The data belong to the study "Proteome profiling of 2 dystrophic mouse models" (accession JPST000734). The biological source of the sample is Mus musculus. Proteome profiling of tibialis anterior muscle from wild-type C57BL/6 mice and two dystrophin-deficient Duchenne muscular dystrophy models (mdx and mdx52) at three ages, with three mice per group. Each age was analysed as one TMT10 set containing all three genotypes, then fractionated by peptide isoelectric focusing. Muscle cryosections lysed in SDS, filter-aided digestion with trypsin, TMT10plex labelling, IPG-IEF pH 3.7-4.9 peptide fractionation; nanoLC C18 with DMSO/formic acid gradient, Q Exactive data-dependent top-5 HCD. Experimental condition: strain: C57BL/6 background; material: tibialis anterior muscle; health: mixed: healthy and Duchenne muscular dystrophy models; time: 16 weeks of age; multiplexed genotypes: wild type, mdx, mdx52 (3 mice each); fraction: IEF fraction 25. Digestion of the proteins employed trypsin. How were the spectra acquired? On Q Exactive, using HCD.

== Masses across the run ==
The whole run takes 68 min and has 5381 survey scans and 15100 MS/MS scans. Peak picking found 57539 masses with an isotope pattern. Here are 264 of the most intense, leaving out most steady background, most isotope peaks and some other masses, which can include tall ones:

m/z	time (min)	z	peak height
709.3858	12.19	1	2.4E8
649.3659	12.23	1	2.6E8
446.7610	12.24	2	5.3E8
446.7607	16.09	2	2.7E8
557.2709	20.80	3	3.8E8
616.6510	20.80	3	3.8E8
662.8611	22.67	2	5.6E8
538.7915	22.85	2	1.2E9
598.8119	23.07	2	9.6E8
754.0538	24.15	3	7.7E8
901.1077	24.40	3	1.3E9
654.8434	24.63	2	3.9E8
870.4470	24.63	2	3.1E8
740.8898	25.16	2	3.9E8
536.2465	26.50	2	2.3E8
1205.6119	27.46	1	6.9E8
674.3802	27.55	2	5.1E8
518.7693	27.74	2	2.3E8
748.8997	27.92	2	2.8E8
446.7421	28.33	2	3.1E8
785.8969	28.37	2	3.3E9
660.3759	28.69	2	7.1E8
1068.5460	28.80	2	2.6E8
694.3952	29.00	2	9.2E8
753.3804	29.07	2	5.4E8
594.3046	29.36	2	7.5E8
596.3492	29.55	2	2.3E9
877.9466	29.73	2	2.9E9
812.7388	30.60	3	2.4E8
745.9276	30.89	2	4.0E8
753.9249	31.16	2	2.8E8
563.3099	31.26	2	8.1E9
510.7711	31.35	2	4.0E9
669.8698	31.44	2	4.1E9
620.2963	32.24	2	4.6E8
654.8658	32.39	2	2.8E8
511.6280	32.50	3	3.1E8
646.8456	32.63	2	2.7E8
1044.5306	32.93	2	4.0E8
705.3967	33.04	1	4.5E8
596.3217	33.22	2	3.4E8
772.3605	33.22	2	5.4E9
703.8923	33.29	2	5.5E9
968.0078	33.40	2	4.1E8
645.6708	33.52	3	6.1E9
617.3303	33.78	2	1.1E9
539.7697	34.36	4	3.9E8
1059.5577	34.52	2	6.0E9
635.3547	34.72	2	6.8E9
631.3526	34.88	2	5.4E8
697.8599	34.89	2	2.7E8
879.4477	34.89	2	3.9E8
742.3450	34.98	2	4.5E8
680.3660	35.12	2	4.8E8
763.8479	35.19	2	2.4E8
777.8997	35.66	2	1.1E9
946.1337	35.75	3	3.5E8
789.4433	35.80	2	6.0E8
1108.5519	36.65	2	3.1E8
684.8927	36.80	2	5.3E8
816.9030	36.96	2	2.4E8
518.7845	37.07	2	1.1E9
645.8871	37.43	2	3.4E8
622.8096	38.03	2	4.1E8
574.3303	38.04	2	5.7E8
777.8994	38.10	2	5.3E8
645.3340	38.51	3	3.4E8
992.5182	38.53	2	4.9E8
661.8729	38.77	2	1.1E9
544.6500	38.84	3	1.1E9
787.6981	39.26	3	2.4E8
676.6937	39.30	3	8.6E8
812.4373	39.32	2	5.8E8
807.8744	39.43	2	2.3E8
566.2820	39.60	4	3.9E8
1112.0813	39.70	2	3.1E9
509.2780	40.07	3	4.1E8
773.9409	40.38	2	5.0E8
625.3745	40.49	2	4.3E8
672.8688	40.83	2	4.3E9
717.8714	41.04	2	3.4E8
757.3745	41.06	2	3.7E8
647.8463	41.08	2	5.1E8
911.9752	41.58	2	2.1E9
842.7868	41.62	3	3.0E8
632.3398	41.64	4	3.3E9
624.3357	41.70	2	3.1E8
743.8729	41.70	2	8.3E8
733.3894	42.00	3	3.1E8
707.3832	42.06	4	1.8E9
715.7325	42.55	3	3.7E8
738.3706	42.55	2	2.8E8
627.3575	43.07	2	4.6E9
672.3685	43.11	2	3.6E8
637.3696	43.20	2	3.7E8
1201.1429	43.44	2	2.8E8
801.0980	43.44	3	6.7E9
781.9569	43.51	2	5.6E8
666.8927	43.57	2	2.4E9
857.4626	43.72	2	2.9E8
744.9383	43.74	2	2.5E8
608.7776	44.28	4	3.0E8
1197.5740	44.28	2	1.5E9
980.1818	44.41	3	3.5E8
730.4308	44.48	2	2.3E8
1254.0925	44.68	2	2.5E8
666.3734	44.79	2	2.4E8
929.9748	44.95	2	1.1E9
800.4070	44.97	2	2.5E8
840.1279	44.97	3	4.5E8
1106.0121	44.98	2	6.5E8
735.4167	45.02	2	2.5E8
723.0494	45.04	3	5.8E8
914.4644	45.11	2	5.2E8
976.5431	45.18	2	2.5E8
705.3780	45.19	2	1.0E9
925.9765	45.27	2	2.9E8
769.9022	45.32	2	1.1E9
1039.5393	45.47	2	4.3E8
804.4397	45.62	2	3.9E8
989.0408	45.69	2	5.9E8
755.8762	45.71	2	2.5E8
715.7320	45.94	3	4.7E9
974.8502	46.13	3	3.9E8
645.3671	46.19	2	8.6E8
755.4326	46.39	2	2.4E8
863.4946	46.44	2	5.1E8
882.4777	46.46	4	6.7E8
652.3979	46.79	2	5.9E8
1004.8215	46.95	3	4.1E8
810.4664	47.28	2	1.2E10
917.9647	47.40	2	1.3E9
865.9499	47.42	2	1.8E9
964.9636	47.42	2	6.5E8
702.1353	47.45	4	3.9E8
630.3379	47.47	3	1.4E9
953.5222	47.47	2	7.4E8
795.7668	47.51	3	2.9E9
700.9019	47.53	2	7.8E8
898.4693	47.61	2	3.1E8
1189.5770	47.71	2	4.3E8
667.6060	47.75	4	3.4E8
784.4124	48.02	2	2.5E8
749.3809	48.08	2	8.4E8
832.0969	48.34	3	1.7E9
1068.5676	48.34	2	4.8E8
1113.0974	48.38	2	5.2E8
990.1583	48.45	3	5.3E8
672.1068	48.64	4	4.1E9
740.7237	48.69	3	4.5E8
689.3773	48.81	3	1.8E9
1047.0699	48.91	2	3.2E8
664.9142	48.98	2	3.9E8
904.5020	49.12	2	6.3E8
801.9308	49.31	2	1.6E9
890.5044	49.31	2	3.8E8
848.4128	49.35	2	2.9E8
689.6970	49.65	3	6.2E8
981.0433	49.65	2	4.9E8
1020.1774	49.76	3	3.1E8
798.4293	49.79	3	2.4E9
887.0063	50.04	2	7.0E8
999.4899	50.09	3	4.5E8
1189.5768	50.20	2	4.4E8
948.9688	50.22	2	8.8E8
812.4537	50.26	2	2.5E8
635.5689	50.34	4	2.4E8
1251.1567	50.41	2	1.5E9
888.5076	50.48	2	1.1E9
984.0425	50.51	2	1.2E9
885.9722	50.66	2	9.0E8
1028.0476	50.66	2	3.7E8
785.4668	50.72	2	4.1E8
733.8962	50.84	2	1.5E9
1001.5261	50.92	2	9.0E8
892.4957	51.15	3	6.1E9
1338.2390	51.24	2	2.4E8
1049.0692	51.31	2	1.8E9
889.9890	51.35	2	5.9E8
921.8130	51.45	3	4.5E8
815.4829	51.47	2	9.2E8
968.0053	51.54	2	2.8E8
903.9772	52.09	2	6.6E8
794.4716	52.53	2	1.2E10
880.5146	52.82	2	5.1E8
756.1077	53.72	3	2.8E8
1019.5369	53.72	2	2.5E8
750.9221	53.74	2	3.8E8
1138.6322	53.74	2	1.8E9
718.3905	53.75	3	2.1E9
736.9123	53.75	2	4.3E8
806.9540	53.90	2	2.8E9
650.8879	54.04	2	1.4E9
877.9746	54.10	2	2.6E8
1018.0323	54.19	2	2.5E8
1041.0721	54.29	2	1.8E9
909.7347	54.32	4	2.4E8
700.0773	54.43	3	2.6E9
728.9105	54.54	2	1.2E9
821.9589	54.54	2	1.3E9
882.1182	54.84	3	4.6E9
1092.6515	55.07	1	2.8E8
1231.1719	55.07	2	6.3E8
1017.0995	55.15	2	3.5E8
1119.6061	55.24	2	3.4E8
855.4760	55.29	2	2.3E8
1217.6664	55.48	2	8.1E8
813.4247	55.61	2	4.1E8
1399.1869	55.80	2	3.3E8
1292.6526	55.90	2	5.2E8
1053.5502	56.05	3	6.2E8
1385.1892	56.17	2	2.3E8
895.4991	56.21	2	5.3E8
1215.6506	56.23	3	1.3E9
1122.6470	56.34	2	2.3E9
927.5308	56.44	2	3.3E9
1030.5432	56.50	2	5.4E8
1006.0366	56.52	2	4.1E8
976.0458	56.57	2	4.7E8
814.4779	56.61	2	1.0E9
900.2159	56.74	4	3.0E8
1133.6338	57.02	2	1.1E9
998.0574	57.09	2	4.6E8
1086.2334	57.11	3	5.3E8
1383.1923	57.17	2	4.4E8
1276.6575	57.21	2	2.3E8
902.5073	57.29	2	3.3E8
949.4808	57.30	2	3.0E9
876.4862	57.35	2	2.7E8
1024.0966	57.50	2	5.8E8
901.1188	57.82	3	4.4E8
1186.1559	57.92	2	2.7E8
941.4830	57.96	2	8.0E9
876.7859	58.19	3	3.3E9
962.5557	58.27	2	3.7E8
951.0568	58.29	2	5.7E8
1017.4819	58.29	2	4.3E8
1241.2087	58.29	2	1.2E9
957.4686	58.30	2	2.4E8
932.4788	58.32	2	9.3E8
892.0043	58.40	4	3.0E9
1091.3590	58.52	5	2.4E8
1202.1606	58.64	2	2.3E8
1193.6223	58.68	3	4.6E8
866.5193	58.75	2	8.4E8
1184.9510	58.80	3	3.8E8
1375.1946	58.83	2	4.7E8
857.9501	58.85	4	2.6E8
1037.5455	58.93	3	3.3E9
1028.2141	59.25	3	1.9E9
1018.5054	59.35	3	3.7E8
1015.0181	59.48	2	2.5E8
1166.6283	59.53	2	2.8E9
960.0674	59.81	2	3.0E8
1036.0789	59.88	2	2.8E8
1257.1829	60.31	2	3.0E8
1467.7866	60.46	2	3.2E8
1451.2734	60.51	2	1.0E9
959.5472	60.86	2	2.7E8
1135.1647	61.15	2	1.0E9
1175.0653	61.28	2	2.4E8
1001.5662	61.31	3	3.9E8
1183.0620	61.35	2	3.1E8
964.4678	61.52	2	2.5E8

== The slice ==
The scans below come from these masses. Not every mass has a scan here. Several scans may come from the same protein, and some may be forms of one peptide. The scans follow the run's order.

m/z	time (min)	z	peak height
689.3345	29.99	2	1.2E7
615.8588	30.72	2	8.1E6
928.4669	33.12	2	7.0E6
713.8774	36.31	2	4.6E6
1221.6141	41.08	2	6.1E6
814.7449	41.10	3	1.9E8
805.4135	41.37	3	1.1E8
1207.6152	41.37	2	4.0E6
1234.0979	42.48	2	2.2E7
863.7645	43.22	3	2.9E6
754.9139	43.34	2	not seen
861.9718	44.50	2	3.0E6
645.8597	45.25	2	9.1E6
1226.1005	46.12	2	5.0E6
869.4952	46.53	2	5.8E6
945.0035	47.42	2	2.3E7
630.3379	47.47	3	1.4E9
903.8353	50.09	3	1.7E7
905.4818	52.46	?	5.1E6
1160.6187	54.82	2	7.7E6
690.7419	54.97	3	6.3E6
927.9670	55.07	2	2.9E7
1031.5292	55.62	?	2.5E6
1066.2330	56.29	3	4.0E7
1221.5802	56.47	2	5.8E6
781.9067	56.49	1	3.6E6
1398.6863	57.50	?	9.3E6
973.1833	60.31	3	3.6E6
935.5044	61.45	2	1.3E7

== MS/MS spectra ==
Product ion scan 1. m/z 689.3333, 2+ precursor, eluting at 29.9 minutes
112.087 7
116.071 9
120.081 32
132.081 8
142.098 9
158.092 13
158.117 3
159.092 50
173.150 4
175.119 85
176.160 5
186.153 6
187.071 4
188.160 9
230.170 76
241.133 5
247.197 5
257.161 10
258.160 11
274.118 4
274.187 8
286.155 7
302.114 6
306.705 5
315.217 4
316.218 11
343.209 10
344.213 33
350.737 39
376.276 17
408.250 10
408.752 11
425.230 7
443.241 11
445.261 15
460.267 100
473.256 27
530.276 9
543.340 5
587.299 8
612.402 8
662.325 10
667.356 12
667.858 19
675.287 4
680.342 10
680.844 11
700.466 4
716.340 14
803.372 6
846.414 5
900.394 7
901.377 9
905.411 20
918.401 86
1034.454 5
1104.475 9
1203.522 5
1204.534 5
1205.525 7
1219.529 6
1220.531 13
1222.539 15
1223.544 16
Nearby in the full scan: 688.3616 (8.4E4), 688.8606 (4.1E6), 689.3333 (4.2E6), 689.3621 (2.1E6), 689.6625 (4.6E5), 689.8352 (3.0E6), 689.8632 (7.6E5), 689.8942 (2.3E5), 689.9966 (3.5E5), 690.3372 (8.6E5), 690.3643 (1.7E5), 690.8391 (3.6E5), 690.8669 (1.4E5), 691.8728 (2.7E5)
Top hit: (tmt)-NEGGESDWVR
Probability correct: 99%
Protein: Titin (Ttn, A2ASS6)
Interpreted peaks: 460.267 y3, 918.401 b7, 175.119 y1, 230.170 tag ion, 159.092 Imm-W, 344.213 b1, 473.256 b2, 905.411 y8, 445.261 a2, 716.340 b5, 158.092 y1-NH3, 258.160 internal-WV-CO, 316.218 a1, 443.241 y3-NH3, 257.161 y2-NH3, 662.325 y5, 1104.475 b8, 530.276 b3, 901.377 b7-NH3, 274.187 y2, 587.299 b4, 112.087 Imm-R-NH3, 286.155 internal-WV, 900.394 b7-H2O, 302.114 internal-DW, 803.372 b6, 1034.454 y9, 187.071 internal-EG, 274.118 internal-DW-CO

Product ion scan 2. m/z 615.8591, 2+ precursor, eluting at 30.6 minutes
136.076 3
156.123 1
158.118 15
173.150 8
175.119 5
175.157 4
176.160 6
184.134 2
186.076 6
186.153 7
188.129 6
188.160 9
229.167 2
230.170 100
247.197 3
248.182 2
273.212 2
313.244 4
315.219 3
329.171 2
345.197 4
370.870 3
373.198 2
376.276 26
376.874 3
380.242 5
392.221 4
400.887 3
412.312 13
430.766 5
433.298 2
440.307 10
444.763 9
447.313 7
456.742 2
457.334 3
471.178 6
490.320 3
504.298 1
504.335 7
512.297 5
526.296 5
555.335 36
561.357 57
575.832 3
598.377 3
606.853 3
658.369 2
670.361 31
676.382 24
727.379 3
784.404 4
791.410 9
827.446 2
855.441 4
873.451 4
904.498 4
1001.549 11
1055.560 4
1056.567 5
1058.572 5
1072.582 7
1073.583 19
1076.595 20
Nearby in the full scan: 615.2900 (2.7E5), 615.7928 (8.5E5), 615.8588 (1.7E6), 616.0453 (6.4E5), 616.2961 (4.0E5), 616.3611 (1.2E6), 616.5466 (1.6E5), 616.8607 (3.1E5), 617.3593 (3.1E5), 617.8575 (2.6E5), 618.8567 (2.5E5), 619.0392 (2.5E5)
Top hit: (tmt)-PLDDGGAK(tmt)
Probability correct: 99%
Protein: Titin (Ttn, A2ASS6)
Interpreted peaks: 230.170 tag ion, 561.357 y4, 555.335 b3, 670.361 b4, 376.276 y1, 676.382 y5, 412.312 a2, 440.307 b2, 791.410 y6, 447.313 y2, 504.335 y3, 784.404 b6, 904.498 y7, 855.441 b7, 606.853 p-H2O^2, 727.379 b5, 827.446 a7, 658.369 y5-H2O

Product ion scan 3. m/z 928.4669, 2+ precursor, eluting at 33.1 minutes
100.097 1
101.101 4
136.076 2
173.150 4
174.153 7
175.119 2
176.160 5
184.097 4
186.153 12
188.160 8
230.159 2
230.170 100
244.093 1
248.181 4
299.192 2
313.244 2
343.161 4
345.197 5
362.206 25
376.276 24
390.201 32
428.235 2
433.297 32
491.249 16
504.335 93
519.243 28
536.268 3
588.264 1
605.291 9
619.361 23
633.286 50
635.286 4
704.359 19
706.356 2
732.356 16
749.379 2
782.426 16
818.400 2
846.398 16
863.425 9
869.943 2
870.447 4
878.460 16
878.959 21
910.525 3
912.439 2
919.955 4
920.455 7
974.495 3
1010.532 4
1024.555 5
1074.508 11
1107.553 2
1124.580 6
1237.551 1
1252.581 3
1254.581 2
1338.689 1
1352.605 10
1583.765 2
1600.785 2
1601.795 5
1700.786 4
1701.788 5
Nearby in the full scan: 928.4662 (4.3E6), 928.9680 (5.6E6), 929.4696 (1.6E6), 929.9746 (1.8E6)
Top hit: (tmt)-C(cam)ENVNK(succ)YDAGK(tmt)
Probability correct: 90%
Protein: Titin (Ttn, A2ASS6)
Interpreted peaks: 230.170 tag ion, 504.335 y3, 633.286 b3, 390.201 b1, 433.297 y2, 519.243 b2, 362.206 a1, 376.276 y1, 619.361 y4, 704.359 a4, 732.356 b4, 782.426 y5, 846.398 b5, 491.249 a2, 1074.508 b6, 1352.605 b8, 605.291 a3, 920.455 p-NH3^2+i, 1124.580 y7, 919.955 p-NH3^2, 1010.532 y6, 343.161 internal-NK(succ), 818.400 a5, 136.076 Imm-Y, 1107.553 y7-NH3, 244.093 internal-EN

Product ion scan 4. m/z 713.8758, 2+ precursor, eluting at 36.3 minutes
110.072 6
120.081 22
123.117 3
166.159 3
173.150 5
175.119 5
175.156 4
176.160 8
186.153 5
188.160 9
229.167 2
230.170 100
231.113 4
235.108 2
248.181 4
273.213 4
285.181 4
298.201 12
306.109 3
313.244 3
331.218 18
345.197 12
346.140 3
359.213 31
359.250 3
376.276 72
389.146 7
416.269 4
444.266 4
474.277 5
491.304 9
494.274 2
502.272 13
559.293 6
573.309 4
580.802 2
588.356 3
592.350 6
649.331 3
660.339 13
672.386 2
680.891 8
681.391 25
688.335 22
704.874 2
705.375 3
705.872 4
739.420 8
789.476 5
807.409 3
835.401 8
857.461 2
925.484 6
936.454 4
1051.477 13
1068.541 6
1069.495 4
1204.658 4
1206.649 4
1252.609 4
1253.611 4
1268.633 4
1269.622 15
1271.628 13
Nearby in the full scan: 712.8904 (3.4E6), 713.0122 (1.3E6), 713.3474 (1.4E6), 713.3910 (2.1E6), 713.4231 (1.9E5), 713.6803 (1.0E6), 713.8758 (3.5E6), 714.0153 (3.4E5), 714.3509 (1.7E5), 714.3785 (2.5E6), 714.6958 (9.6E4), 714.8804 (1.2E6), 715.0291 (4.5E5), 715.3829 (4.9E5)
Top hit: (tmt)-EE(me)GEFTDK(tmt)
Probability correct: 90%
Protein: Titin (Ttn, A2ASS6)
Interpreted peaks: 230.170 tag ion, 376.276 y1, 359.213 b1, 120.081 Imm-F, 688.335 b4, 331.218 a1, 502.272 b2, 1051.477 b7, 660.339 a4, 491.304 y2, 739.420 y4, 835.401 b5, 592.350 y3, 559.293 b3, 925.484 y6, 1068.541 y7, 474.277 a2, 936.454 b6, 705.872 p-H2O^2+2i, 807.409 a5, 705.375 p-H2O^2+i, 359.250 y1-NH3, 704.874 p-H2O^2

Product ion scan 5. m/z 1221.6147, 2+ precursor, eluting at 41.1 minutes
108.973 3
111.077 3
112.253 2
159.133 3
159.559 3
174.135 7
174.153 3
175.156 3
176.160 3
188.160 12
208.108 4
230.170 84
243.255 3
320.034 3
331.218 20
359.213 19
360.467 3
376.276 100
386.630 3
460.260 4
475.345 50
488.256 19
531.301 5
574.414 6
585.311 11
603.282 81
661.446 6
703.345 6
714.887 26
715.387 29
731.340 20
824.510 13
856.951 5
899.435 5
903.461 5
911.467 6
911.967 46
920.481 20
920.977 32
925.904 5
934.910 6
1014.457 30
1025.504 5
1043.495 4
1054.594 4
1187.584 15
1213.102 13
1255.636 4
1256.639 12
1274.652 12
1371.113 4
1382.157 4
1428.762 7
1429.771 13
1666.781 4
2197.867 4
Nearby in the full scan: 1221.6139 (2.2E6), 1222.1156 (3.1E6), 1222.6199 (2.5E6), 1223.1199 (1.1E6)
Top hit: (tmt)-EEDQPADRW(diox)TEYSVVK(tmt)
Probability correct: 90%
Protein: Titin (Ttn, A2ASS6)
Interpreted peaks: 376.276 y1, 230.170 tag ion, 603.282 b3, 475.345 y2, 911.967 y13-NH3^2, 920.977 y13^2+i, 1014.457 b7, 715.387 y9^2+i, 714.887 y9^2, 331.218 a1, 731.340 b4, 920.481 y13^2, 488.256 b2, 359.213 b1, 824.510 y5, 1213.102 p-NH3^2, 1428.762 y9, 703.345 a4, 911.467 y13-H2O^2, 574.414 y3, 661.446 y4, 934.910 b13^2, 925.904 b13-H2O^2, 899.435 b6, 1255.636 y8-NH3, 1054.594 y7, 460.260 a2

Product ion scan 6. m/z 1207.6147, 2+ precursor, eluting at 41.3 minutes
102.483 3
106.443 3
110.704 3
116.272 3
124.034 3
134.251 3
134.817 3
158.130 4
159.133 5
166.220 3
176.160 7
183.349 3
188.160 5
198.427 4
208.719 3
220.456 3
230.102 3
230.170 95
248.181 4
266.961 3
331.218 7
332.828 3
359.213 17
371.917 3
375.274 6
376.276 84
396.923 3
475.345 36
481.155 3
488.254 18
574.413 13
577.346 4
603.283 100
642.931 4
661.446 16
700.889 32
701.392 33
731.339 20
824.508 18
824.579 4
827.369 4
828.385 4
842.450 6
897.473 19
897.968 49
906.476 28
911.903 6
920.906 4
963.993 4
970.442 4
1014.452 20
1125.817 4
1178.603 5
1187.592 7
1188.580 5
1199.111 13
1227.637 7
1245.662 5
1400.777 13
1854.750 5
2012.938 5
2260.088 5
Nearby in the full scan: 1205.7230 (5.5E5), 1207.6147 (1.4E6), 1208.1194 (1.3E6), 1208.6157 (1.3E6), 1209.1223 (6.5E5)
Against scan 5, the neutral mass is about 28.00 Da lighter. Recurring here: that scan's b3, b4, b7, y1, y2, y3, y4 and y5. Moved by the same mass, divided by the ion's charge: scan 5's b13^2 to 920.906, y9 to 1400.777, y9^2 to 700.889, y13^2 to 906.476.
Top hit: (tmt)-EEDQPADRW(kyn)TEYSVVK(tmt)
Probability correct: 85%
Protein: Titin (Ttn, A2ASS6)
Interpreted peaks: 603.283 b3, 230.170 tag ion, 376.276 y1, 897.968 y13-NH3^2, 475.345 y2, 701.392 y9^2+i, 700.889 y9^2, 906.476 y13^2, 1014.452 b7, 731.339 b4, 897.473 y13-H2O^2, 488.254 b2, 824.508 y5, 359.213 b1, 661.446 y4, 574.413 y3, 1400.777 y9, 1199.111 p-NH3^2, 331.218 a1, 1227.637 y8-NH3, 911.903 b13-H2O^2, 842.450 y12^2, 828.385 b5, 920.906 b13^2, 970.442 b14^2, 963.993 y14^2

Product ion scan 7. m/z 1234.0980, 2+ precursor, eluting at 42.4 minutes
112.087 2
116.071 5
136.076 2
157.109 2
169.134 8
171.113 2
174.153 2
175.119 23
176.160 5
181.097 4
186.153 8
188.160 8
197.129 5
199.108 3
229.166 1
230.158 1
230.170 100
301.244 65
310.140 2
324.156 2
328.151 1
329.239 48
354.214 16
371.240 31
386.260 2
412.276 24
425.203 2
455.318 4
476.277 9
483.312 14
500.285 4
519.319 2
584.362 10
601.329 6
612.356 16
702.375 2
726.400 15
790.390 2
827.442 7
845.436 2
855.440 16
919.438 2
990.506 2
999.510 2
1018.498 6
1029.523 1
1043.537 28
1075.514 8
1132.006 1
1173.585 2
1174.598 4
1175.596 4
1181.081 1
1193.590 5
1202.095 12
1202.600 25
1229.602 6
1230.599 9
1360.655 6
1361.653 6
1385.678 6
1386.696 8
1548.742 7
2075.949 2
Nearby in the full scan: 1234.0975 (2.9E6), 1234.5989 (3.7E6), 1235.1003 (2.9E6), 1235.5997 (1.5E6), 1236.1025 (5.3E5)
Top hit: (tmt)-VM(ox)AENEYGVGEPTE(me)TTEPVR
Probability correct: 90%
Protein: Titin (Ttn, A2ASS6)
Interpreted peaks: 230.170 tag ion, 301.244 a1, 329.239 b1, 371.240 y3, 1043.537 y9, 1202.600 p-CH4SO^2+i, 412.276 b2-CH4SO, 175.119 y1, 612.356 b4-CH4SO, 855.440 b6-CH4SO, 354.214 y3-NH3, 726.400 b5-CH4SO, 483.312 b3-CH4SO, 1202.095 p-CH4SO^2, 476.277 b2, 1230.599 y11+i, 169.134 internal-PV-CO, 1548.742 y14, 1229.602 y11, 1361.653 b11-CH4SO+i, 1385.678 y13, 1360.655 b11-CH4SO, 601.329 y5, 1018.498 b7-CH4SO, 197.129 internal-PV, 1175.596 b9-CH4SO+i, 181.097 internal-PT-H2O, 1174.598 b9-CH4SO, 500.285 y4, 199.108 internal-PT, 136.076 Imm-Y, 519.319 a3, 845.436 y7, 702.375 y6, 919.438 b6, 790.390 b5, 310.140 internal-EPT-H2O, 157.109 y1-H2O, 112.087 Imm-R-NH3, 171.113 internal-PT-CO, 328.151 internal-EPT

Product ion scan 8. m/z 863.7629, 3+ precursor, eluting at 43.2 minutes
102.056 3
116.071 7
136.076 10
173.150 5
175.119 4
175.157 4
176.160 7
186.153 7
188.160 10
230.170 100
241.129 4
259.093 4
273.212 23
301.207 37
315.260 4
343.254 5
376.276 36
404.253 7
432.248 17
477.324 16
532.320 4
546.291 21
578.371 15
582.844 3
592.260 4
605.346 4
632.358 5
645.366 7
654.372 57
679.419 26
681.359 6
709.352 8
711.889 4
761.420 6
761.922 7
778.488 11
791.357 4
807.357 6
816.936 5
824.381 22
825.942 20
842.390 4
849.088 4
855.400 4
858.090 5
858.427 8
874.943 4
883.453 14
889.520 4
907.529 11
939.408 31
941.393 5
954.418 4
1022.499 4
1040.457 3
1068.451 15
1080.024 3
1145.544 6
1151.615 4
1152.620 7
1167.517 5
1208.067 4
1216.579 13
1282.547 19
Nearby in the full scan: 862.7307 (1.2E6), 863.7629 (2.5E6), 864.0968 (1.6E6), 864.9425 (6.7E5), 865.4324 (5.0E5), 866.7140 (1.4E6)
Top hit: (tmt)-AMNYDDEVDE(me)TREVTTTK(tmt)
Probability correct: 85%
Protein: Titin (Ttn, A2ASS6)
Interpreted peaks: 230.170 tag ion, 654.372 y9^2, 301.207 b1, 376.276 y1, 939.408 b6, 679.419 y4, 273.212 a1, 824.381 b5, 546.291 b3, 825.942 y12^2, 1282.547 b9, 432.248 b2, 477.324 y2, 578.371 y3, 1068.451 b7, 883.453 y13^2, 778.488 y5, 907.529 y6, 136.076 Imm-Y, 858.427 p-NH3^3+i, 709.352 b4, 761.922 y11^2+i, 645.366 y9-H2O^2, 404.253 a2, 807.357 b5-NH3, 761.420 y11^2, 681.359 a4, 816.936 y12-H2O^2, 858.090 p-NH3^3, 1167.517 b8, 259.093 internal-DE(me), 711.889 y10^2, 889.520 y6-H2O, 874.943 y13-NH3^2, 532.320 y7^2, 1022.499 y15^2, 102.056 Imm-E, 1040.457 a7, 582.844 y8^2

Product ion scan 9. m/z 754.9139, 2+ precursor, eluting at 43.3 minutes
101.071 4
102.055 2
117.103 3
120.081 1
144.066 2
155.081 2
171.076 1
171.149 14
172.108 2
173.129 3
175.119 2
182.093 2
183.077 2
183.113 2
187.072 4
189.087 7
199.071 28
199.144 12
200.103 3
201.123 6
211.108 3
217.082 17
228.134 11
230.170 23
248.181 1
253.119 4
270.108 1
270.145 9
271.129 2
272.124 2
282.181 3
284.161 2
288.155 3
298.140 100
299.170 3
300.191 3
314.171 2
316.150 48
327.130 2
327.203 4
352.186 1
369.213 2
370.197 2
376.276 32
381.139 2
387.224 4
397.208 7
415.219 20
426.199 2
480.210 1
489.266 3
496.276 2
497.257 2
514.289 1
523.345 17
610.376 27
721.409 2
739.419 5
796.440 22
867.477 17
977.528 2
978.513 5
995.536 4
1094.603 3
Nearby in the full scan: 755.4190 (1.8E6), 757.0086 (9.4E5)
Top hit: DTVVVQAGESFK(tmt)
Probability correct: 99%
Protein: Titin (Ttn, A2ASS6)
Interpreted peaks: 298.140 b3-H2O, 316.150 b3, 376.276 y1, 199.071 b2-H2O, 610.376 y3, 230.170 tag ion, 796.440 y5, 415.219 b4, 867.477 y6, 217.082 b2, 523.345 y2, 171.149 internal-VV-CO, 199.144 internal-VV, 228.134 internal-VQ, 189.087 a2, 397.208 b4-H2O, 201.123 internal-TV, 978.513 y7-NH3, 739.419 y4, 101.071 Imm-Q, 187.072 internal-GE, 387.224 a4, 995.536 y7, 327.203 internal-VVQ, 173.129 internal-TV-CO, 200.103 internal-QA, 489.266 y7-H2O^2, 299.170 internal-VQA, 288.155 a3, 300.191 internal-TVV, 1094.603 y8, 282.181 internal-TVV-H2O, 496.276 b5-H2O, 183.113 internal-TV-H2O, 721.409 y4-H2O, 102.055 Imm-E, 977.528 y7-H2O, 172.108 internal-QA-CO, 120.081 Imm-F, 514.289 b5

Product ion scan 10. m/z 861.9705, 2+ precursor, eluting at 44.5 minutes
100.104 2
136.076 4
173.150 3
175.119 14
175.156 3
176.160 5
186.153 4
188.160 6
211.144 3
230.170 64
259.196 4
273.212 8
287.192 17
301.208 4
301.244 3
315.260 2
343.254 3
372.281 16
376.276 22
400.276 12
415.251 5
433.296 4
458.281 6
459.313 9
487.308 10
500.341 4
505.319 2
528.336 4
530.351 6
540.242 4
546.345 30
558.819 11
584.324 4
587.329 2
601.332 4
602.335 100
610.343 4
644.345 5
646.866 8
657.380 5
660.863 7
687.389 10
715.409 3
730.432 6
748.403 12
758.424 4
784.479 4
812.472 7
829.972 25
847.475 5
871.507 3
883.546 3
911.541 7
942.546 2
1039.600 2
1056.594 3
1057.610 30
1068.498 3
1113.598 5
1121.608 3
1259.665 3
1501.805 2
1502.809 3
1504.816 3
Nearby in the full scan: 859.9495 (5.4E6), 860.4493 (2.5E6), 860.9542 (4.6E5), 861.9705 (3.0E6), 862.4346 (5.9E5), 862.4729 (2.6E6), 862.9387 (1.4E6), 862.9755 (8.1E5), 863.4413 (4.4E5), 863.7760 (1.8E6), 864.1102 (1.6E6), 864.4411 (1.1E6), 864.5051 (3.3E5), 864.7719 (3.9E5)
Top hit: (tmt)-GISDPLVSDSM(ox)K(tmt)
Probability correct: 99%
Protein: Titin (Ttn, A2ASS6)
Interpreted peaks: 602.335 b4, 230.170 tag ion, 1057.610 y8-CH4SO, 546.345 y3-CH4SO, 829.972 p-CH4SO^2, 376.276 y1, 287.192 b1, 372.281 a2, 748.403 y5-CH4SO, 400.276 b2, 487.308 b3, 459.313 a3, 812.472 b6, 911.541 b7, 847.475 y6-CH4SO, 1113.598 b9, 784.479 a6, 584.324 b4-H2O, 610.343 y3, 259.196 a1, 1121.608 y8, 883.546 a7, 1259.665 y10-CH4SO

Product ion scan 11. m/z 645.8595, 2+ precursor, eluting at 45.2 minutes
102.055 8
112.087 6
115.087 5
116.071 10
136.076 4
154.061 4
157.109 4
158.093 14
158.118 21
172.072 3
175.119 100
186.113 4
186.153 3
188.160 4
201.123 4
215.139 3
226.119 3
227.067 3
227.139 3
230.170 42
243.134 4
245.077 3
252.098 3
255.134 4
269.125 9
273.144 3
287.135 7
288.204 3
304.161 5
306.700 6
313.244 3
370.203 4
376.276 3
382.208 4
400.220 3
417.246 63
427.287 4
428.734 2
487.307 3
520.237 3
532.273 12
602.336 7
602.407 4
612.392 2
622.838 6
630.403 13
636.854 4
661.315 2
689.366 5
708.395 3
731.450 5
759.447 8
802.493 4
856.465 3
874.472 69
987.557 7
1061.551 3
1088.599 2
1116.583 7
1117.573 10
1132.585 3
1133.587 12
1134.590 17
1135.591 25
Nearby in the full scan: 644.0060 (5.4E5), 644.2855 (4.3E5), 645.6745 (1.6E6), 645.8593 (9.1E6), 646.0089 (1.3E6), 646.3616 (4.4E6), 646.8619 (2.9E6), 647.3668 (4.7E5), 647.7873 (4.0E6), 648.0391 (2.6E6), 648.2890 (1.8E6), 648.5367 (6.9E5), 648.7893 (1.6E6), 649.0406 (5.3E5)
Top hit: (tmt)-LESLSDLER
Probability correct: 95%
Protein: Lysine-specific demethylase 5B (Kdm5b, Q80Y84)
Interpreted peaks: 175.119 y1, 874.472 b6, 417.246 y3, 230.170 tag ion, 158.093 y1-NH3, 532.273 y4, 102.055 Imm-E, 759.447 b5, 987.557 b7, 287.135 y2-NH3, 112.087 Imm-R-NH3, 731.450 a5, 304.161 y2, 243.134 internal-LE, 636.854 p-H2O^2, 201.123 internal-SL, 157.109 y1-H2O, 215.139 internal-LE-CO, 856.465 b6-H2O, 400.220 y3-NH3

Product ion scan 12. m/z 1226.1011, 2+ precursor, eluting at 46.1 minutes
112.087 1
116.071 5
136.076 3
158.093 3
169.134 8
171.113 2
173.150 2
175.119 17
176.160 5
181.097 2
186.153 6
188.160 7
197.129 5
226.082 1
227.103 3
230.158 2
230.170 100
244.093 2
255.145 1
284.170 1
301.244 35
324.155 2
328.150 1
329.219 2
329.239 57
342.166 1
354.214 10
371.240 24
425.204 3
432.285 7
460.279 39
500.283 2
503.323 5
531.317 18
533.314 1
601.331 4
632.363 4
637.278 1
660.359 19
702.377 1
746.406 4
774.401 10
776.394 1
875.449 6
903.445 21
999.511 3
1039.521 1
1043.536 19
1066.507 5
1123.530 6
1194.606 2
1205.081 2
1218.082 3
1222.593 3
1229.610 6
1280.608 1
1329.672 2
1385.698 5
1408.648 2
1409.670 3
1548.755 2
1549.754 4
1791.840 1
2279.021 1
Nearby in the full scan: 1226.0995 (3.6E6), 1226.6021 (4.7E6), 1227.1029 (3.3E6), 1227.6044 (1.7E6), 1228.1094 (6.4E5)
Relative to scan 7, the neutral mass is about 15.99 Da lighter. Shared peaks include that scan's y3, y4, y5, y6, y9, y11, y13 and y14. Shifted by that mass: scan 7's b2 to 460.279, b5 to 774.401, b6 to 903.445.
Top hit: (tmt)-VMAENEYGVGEPTE(me)TTEPVR
Probability correct: 85%
Protein: Titin (Ttn, A2ASS6)
Interpreted peaks: 230.170 tag ion, 329.239 b1, 460.279 b2, 301.244 a1, 371.240 y3, 903.445 b6, 660.359 b4, 1043.536 y9, 531.317 b3, 175.119 y1, 774.401 b5, 354.214 y3-NH3, 169.134 internal-PV-CO, 432.285 a2, 1229.610 y11, 875.449 a6, 1123.530 b8, 197.129 internal-PV, 503.323 a3, 1385.698 y13, 1066.507 b7, 632.363 a4, 601.331 y5, 746.406 a5, 1222.593 b9, 136.076 Imm-Y, 158.093 y1-NH3, 227.103 internal-EP, 324.155 internal-PTE(me)-H2O, 244.093 internal-EN, 1548.755 y14, 1194.606 a9, 500.283 y4, 1791.840 y16, 328.150 internal-EPT, 702.377 y6, 112.087 Imm-R-NH3, 226.082 internal-EN-H2O, 342.166 internal-PTE(me)

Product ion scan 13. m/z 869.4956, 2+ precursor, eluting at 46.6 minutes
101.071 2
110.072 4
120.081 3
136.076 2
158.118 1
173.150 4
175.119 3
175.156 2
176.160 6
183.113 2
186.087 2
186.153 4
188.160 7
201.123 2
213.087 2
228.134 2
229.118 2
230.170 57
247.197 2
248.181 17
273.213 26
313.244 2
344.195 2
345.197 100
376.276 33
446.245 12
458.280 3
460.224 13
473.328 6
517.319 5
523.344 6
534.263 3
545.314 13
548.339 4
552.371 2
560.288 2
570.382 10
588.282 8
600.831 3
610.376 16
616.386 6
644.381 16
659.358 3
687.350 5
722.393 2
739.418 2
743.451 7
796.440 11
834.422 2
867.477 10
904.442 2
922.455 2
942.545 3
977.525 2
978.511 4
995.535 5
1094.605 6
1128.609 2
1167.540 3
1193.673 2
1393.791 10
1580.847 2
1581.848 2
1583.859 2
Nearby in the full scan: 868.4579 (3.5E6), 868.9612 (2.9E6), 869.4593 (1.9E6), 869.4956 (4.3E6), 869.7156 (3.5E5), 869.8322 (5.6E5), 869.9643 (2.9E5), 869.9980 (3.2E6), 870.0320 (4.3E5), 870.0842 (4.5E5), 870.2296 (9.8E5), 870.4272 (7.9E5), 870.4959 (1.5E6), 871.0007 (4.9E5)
Relative to scan 9, this peptide measures about 229.16 Da heavier. The peaks in common include scan 9's y1, y2, y3, y4, y5, y6, y7 and y8. Shifted by that mass: scan 9's b2 to 446.245, b3 to 545.314, b4 to 644.381, b5 to 743.451.
Top hit: (tmt)-DTVVVQAGESFK(tmt)
Probability correct: 99%
Protein: Titin (Ttn, A2ASS6)
Interpreted peaks: 345.197 b1, 230.170 tag ion, 376.276 y1, 610.376 y3, 644.381 b4, 545.314 b3, 446.245 b2, 796.440 y5, 1393.791 y11, 867.477 y6, 743.451 b5, 616.386 a4, 1094.605 y8, 523.344 y2, 517.319 a3, 995.535 y7, 978.511 y7-NH3, 120.081 Imm-F, 942.545 b7, 1193.673 y9, 977.525 y7-H2O, 201.123 internal-TV, 228.134 internal-VQ, 183.113 internal-TV-H2O, 101.071 Imm-Q, 739.418 y4, 1128.609 b9, 722.393 y4-NH3
Probable second peptide in the scan: (tmt)-DDQVFSMNPPK(tmt) [z=2] - 460.224 b2, 473.328 y2, 570.382 y3, 588.282 b3, 687.350 b4, 834.422 b5

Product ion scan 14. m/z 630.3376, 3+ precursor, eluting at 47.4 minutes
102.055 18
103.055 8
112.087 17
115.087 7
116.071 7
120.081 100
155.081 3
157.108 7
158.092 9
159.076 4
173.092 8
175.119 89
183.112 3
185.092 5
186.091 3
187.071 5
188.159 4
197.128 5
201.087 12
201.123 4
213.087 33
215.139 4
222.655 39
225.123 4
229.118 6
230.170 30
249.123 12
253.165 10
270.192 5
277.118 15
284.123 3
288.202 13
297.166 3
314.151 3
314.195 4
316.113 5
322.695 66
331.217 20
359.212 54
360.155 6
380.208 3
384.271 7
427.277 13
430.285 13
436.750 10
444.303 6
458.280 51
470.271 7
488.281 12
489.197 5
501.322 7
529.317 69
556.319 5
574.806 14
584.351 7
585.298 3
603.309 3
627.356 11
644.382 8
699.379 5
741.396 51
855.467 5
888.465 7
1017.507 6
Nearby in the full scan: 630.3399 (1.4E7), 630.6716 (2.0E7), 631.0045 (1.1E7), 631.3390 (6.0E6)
Top hit: (tmt)-EVAPDFELDAELRR
Probability correct: 99%
Protein: Titin (Ttn, A2ASS6)
Interpreted peaks: 120.081 Imm-F, 175.119 y1, 529.317 b3, 322.695 y5^2, 359.212 b1, 741.396 b5, 458.280 b2, 222.655 y3^2, 213.087 internal-PD, 230.170 tag ion, 331.217 y2, 102.055 Imm-E, 112.087 Imm-R-NH3, 277.118 internal-FE, 574.806 y9^2, 430.285 a2, 427.277 y3-NH3, 249.123 internal-FE-CO, 201.087 internal-AE, 627.356 y5-NH3, 436.750 y7^2, 158.092 y1-NH3, 173.092 internal-AE-CO, 644.382 y5, 470.271 internal-AELR, 157.108 y1-H2O, 888.465 b6, 501.322 a3, 444.303 y3, 360.155 internal-PDF, 1017.507 b7, 229.118 internal-LD, 316.113 internal-DAE, 270.192 internal-LR, 489.197 internal-PDFE, 185.092 internal-PD-CO, 556.319 y4-NH3, 187.071 internal-DA, 855.467 y7-NH3, 314.195 y2-NH3, 201.123 internal-LD-CO, 159.076 internal-DA-CO, 284.123 internal-APD, 380.208 y6^2

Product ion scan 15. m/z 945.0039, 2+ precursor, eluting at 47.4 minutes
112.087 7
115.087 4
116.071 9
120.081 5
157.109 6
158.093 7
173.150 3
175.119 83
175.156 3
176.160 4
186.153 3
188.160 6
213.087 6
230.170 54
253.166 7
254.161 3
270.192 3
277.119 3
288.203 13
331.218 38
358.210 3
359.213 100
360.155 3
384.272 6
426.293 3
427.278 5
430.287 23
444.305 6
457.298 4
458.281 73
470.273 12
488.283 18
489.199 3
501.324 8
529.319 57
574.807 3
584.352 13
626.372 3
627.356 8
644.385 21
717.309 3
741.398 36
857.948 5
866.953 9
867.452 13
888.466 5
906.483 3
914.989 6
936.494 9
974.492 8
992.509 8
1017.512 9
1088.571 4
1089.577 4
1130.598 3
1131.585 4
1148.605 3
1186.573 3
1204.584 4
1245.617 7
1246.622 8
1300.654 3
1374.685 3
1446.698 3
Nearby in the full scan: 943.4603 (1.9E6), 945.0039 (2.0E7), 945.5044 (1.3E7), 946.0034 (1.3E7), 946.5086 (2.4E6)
The same neutral mass as scan 14, at another charge and at about the same time. Recurring here: scan 14's b5, b6, b7, y1, y2, y3, y5 and y9^2.
Top hit: (tmt)-EVAPDFELDAELRR
Probability correct: 99%
Protein: Titin (Ttn, A2ASS6)
Interpreted peaks: 359.213 b1, 175.119 y1, 458.281 b2, 529.319 b3, 230.170 tag ion, 331.218 y2, 741.398 b5, 430.287 a2, 644.385 y5, 470.273 internal-AELR, 936.494 p-NH3^2, 1017.512 b7, 501.324 a3, 1246.622 b9+i, 627.356 y5-NH3, 112.087 Imm-R-NH3, 1245.617 b9, 158.093 y1-NH3, 213.087 internal-PD, 444.305 y3, 157.109 y1-H2O, 888.466 b6, 120.081 Imm-F, 857.948 b13^2, 427.278 y3-NH3, 1131.585 y9-NH3, 277.119 internal-FE, 489.199 internal-PDFE, 1130.598 b8, 717.309 internal-PDFELD, 1148.605 y9, 626.372 b4, 360.155 internal-PDF, 270.192 internal-LR, 574.807 y9^2, 426.293 y3-H2O

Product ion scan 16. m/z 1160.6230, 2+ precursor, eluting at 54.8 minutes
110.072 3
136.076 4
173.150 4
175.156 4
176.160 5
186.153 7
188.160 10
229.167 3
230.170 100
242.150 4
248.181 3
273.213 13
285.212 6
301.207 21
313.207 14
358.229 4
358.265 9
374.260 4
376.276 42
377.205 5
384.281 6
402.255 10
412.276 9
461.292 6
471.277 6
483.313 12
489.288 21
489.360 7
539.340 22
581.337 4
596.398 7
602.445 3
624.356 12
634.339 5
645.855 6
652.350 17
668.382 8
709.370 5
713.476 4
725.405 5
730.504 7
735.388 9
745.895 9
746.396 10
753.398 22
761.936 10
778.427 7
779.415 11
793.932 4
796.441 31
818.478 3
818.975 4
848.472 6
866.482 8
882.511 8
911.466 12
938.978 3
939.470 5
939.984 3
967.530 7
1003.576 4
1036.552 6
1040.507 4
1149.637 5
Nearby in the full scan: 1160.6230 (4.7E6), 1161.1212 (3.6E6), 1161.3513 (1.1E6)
Top hit: (tmt)-ATSYTITSLIEN(deam)QEYK(tmt)
Probability correct: 99%
Protein: Titin (Ttn, A2ASS6)
Interpreted peaks: 230.170 tag ion, 376.276 y1, 796.441 y4, 539.340 y2, 753.398 b5, 301.207 b1, 489.288 b3, 652.350 b4, 273.213 a1, 911.466 y5, 624.356 a4, 779.415 y4-NH3, 402.255 b2, 358.265 y1-H2O, 735.388 b5-H2O, 866.482 b6, 668.382 y3, 967.530 b7, 778.427 y4-H2O, 1036.552 b8-H2O, 471.277 b3-H2O, 461.292 a3, 848.472 b6-H2O, 634.339 b4-H2O, 725.405 a5, 1149.637 b9-H2O, 374.260 a2, 1040.507 y6, 136.076 Imm-Y

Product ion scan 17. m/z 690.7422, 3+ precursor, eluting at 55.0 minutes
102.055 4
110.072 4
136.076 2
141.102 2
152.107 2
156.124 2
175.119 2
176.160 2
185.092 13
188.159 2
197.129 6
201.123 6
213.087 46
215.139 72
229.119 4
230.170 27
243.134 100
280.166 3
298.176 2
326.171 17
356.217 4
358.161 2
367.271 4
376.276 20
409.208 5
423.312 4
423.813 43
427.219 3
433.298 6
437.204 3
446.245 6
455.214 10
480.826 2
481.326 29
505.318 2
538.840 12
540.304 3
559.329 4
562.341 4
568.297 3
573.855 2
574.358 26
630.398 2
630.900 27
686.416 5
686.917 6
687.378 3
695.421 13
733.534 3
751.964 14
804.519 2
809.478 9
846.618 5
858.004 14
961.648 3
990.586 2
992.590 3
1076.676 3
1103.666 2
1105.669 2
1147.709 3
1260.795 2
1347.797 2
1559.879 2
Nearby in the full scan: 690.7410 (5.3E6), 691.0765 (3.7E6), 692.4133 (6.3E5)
Top hit: LEIPDLELADDLK(tmt)K(tmt)
Probability correct: 99%
Protein: Titin (Ttn, A2ASS6)
Interpreted peaks: 243.134 b2, 215.139 a2, 213.087 internal-PD, 423.813 y3^2, 481.326 y4^2, 630.900 y7^2, 230.170 tag ion, 574.358 y6^2, 376.276 y1, 326.171 internal-IPD, 858.004 y11^2, 751.964 y9^2, 695.421 y8^2, 185.092 internal-PD-CO, 538.840 y5^2, 455.214 internal-EIPD, 809.478 y10^2, 201.123 internal-DL-CO, 686.917 y8-H2O^2+i, 846.618 y3, 686.416 y8-H2O^2, 367.271 y2^2, 102.055 Imm-E, 356.217 b3, 229.119 internal-DL, 540.304 a5, 733.534 y2, 1147.709 y6, 568.297 b5, 1076.676 y5, 961.648 y4, 358.161 internal-DLE, 1260.795 y7

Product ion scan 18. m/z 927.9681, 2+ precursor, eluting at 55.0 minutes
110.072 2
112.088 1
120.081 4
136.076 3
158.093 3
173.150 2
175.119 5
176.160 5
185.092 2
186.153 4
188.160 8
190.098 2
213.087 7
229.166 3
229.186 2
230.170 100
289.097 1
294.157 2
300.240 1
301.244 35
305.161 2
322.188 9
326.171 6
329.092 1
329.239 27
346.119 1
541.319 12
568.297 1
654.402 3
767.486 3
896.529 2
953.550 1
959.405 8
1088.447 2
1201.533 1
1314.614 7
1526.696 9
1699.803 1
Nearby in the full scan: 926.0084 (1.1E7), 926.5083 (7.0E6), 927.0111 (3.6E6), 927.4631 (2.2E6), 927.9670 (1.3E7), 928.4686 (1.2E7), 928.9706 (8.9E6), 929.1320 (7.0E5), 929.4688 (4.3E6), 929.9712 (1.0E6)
Top hit: (tmt)-VPDLLEGC(cam)QYEFR
Probability correct: 99%
Protein: Titin (Ttn, A2ASS6)
Interpreted peaks: 230.170 tag ion, 301.244 a1, 329.239 b1, 541.319 b3, 322.188 y2, 1526.696 y12, 959.405 y7, 213.087 internal-PD, 1314.614 y10, 326.171 internal-PDL, 175.119 y1, 120.081 Imm-F, 654.402 b4, 158.093 y1-NH3, 136.076 Imm-Y, 767.486 b5, 1088.447 y8, 185.092 internal-PD-CO, 305.161 y2-NH3, 896.529 b6, 1201.533 y9, 289.097 internal-C(cam)Q, 568.297 internal-PDLLE, 346.119 internal-GC(cam)Q, 112.088 Imm-R-NH3, 953.550 b7

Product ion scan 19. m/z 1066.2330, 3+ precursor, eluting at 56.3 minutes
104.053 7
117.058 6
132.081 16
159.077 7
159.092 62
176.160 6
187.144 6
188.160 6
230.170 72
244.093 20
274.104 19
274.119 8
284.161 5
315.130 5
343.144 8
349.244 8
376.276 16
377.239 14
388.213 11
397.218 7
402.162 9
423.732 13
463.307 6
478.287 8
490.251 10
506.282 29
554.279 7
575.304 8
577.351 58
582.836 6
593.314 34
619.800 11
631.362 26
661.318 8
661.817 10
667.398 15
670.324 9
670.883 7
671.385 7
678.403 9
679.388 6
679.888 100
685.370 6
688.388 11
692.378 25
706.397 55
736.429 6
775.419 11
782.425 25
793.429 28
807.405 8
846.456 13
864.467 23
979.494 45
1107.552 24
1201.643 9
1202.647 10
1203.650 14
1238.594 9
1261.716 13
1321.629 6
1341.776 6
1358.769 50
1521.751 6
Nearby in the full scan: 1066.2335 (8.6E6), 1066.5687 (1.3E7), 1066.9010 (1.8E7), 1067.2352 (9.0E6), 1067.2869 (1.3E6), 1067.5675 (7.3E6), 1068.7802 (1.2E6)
Top hit: (tmt)-FESISADQMTLSWLPPK(tmt)DDGGSK(tmt)
Probability correct: 99%
Protein: Titin (Ttn, A2ASS6)
Interpreted peaks: 679.888 y9^2, 230.170 tag ion, 159.092 Imm-W, 577.351 y4, 706.397 b4, 1358.769 y9, 979.494 b7, 593.314 b3, 506.282 b2, 793.429 b5, 631.362 y8^2, 782.425 internal-PPK(tmt)DD, 692.378 y5, 1107.552 b8, 864.467 b6, 244.093 internal-DQ, 274.104 internal-SAD, 376.276 y1, 667.398 internal-PPK(tmt)D, 377.239 b1, 846.456 b6-H2O, 1261.716 y8, 775.419 b5-H2O, 688.388 b4-H2O, 1238.594 b9, 402.162 internal-SADQ, 678.403 a4, 807.405 y6, 274.119 internal-SW, 478.287 a2, 575.304 b3-H2O, 349.244 a1, 104.053 Imm-M, 159.077 internal-SA, 671.385 y9-H2O^2+i, 670.883 y9-H2O^2, 1521.751 b12-H2O, 685.370 internal-PK(tmt)DD, 1321.629 b10-H2O, 736.429 y10^2, 582.836 y7^2, 463.307 y2, 315.130 internal-ADQ

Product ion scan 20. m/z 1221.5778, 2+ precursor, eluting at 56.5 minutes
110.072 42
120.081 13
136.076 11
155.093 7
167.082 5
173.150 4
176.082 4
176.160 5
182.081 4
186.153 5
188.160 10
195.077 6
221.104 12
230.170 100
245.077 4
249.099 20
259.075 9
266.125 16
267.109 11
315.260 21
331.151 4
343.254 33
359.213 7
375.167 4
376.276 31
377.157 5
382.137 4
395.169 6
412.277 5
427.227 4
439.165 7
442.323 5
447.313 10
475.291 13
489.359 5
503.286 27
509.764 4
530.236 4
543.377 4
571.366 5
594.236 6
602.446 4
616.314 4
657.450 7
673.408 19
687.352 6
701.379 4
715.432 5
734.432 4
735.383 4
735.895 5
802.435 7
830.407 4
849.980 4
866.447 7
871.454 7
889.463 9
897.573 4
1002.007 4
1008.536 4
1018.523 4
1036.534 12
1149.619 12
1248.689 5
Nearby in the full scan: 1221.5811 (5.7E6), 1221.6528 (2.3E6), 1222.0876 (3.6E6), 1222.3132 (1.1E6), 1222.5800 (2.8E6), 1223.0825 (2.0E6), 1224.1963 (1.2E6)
Top hit: (tmt)-LC(cam)PTTSFLVENLDEHQM(ox)Y
Probability correct: 98%
Protein: Titin (Ttn, A2ASS6)
Interpreted peaks: 230.170 tag ion, 110.072 Imm-H, 343.254 b1, 503.286 b2, 315.260 a1, 475.291 a2, 120.081 Imm-F, 1149.619 b8, 1036.534 b7, 136.076 Imm-Y, 889.463 b6, 439.165 y3-H2O, 871.454 b6-H2O, 802.435 b5, 594.236 y4, 395.169 internal-EHQ, 377.157 internal-EHQ-H2O, 1248.689 b9, 1008.536 a7, 1018.523 b7-H2O, 182.081 y1, 530.236 y4-CH4SO, 701.379 b4, 382.137 internal-DEH

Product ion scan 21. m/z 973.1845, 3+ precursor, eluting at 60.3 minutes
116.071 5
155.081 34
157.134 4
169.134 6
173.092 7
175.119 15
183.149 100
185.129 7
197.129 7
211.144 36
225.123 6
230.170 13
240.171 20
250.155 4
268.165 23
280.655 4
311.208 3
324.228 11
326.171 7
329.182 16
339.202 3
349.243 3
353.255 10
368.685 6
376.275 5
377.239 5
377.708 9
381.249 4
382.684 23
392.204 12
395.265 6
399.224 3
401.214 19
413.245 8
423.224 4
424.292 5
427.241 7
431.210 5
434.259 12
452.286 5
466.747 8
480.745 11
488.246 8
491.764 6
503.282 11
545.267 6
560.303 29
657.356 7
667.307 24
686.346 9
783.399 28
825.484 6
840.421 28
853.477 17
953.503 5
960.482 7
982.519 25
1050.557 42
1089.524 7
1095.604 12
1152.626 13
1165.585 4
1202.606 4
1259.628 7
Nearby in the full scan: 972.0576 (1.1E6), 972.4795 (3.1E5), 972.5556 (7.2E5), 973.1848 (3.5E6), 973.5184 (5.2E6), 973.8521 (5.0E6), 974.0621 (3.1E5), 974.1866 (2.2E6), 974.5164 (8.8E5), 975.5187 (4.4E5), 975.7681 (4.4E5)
Top hit: unassigned

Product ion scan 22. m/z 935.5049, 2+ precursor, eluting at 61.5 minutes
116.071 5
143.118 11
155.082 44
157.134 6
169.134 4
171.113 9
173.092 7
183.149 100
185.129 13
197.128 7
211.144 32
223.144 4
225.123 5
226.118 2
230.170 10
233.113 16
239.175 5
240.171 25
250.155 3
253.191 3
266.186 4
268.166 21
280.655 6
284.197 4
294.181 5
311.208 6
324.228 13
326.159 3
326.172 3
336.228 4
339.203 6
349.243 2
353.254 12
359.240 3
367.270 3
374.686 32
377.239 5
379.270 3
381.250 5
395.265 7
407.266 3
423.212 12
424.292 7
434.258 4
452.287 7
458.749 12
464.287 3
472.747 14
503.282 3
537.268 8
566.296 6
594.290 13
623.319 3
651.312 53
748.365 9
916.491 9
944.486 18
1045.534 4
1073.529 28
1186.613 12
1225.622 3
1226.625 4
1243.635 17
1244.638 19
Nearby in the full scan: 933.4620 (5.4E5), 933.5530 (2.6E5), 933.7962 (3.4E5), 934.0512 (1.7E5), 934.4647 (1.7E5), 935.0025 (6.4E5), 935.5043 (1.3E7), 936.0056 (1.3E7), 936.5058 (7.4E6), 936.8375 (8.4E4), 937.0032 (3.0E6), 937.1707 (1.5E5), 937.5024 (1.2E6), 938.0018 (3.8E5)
Top hit: (tmt)-FGC(cam)GPPVEIGPILAVD
Probability correct: 99%
Protein: Titin (Ttn, A2ASS6)
Interpreted peaks: 651.312 b4, 1073.529 b8, 268.166 internal-IGP, 1244.638 b10+i, 944.486 b7, 1243.635 b10, 233.113 y2, 324.228 internal-PIL, 594.290 b3, 1186.613 b9, 230.170 tag ion, 916.491 a7, 748.365 b5, 395.265 internal-PILA, 566.296 a3, 294.181 internal-PPV, 381.250 internal-IGPI, 377.239 b1, 434.258 b2, 1045.534 a8, 1226.625 b10-H2O+i, 284.197 internal-LAV, 1225.622 b10-H2O, 326.172 internal-PVE, 623.319 a4, 349.243 a1

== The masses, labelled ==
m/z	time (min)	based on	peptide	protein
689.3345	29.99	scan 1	(tmt)-NEGGESDWVR	Ttn
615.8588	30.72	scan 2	(tmt)-PLDDGGAK(tmt)	Ttn
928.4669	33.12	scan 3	(tmt)-C(cam)ENVNK(succ)YDAGK(tmt)	Ttn
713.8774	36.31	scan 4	(tmt)-EE(me)GEFTDK(tmt)	Ttn
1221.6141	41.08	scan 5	(tmt)-EEDQPADRW(diox)TEYSVVK(tmt)	Ttn
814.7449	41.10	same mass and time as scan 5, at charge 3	(tmt)-EEDQPADRW(diox)TEYSVVK(tmt)	Ttn
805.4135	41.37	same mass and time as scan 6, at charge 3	(tmt)-EEDQPADRW(kyn)TEYSVVK(tmt)	Ttn
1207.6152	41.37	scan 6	(tmt)-EEDQPADRW(kyn)TEYSVVK(tmt)	Ttn
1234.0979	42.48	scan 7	(tmt)-VM(ox)AENEYGVGEPTE(me)TTEPVR	Ttn
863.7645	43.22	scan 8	(tmt)-AMNYDDEVDE(me)TREVTTTK(tmt)	Ttn
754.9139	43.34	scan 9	DTVVVQAGESFK(tmt)	Ttn
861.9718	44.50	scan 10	(tmt)-GISDPLVSDSM(ox)K(tmt)	Ttn
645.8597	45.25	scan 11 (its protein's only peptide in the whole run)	(tmt)-LESLSDLER	Kdm5b (rests on one peptide)
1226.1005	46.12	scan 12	(tmt)-VMAENEYGVGEPTE(me)TTEPVR	Ttn
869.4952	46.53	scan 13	(tmt)-DTVVVQAGESFK(tmt)	Ttn
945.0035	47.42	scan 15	(tmt)-EVAPDFELDAELRR	Ttn
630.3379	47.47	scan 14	(tmt)-EVAPDFELDAELRR	Ttn
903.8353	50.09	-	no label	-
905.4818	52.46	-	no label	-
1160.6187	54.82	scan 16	(tmt)-ATSYTITSLIEN(deam)QEYK(tmt)	Ttn
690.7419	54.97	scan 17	LEIPDLELADDLK(tmt)K(tmt)	Ttn
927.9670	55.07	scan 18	(tmt)-VPDLLEGC(cam)QYEFR	Ttn
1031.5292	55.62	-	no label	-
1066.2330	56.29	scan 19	(tmt)-FESISADQMTLSWLPPK(tmt)DDGGSK(tmt)	Ttn
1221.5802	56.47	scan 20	(tmt)-LC(cam)PTTSFLVENLDEHQM(ox)Y	Ttn
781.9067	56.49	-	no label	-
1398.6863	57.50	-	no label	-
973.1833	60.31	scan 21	no label	-
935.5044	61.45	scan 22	(tmt)-FGC(cam)GPPVEIGPILAVD	Ttn

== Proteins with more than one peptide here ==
- Scans 1, 2, 3, 4, 5, 6, 7, 8, 9, 10, 12, 13, 14, 15, 16, 17, 18, 19, 20 and 22: 16 peptides of Titin (Ttn, A2ASS6). These scans cover residues 17064-17079, 17137-17154, 18015-18037, 18782-18793, 18862-18874, 19968-19977, 20628-20643, 21542-21552, 22560-22573, 22730-22749, 23368-23375, 23602-23617, 24340-24351, 25850-25857, 31230-31243 and 33010-33027 of its 35213 residues.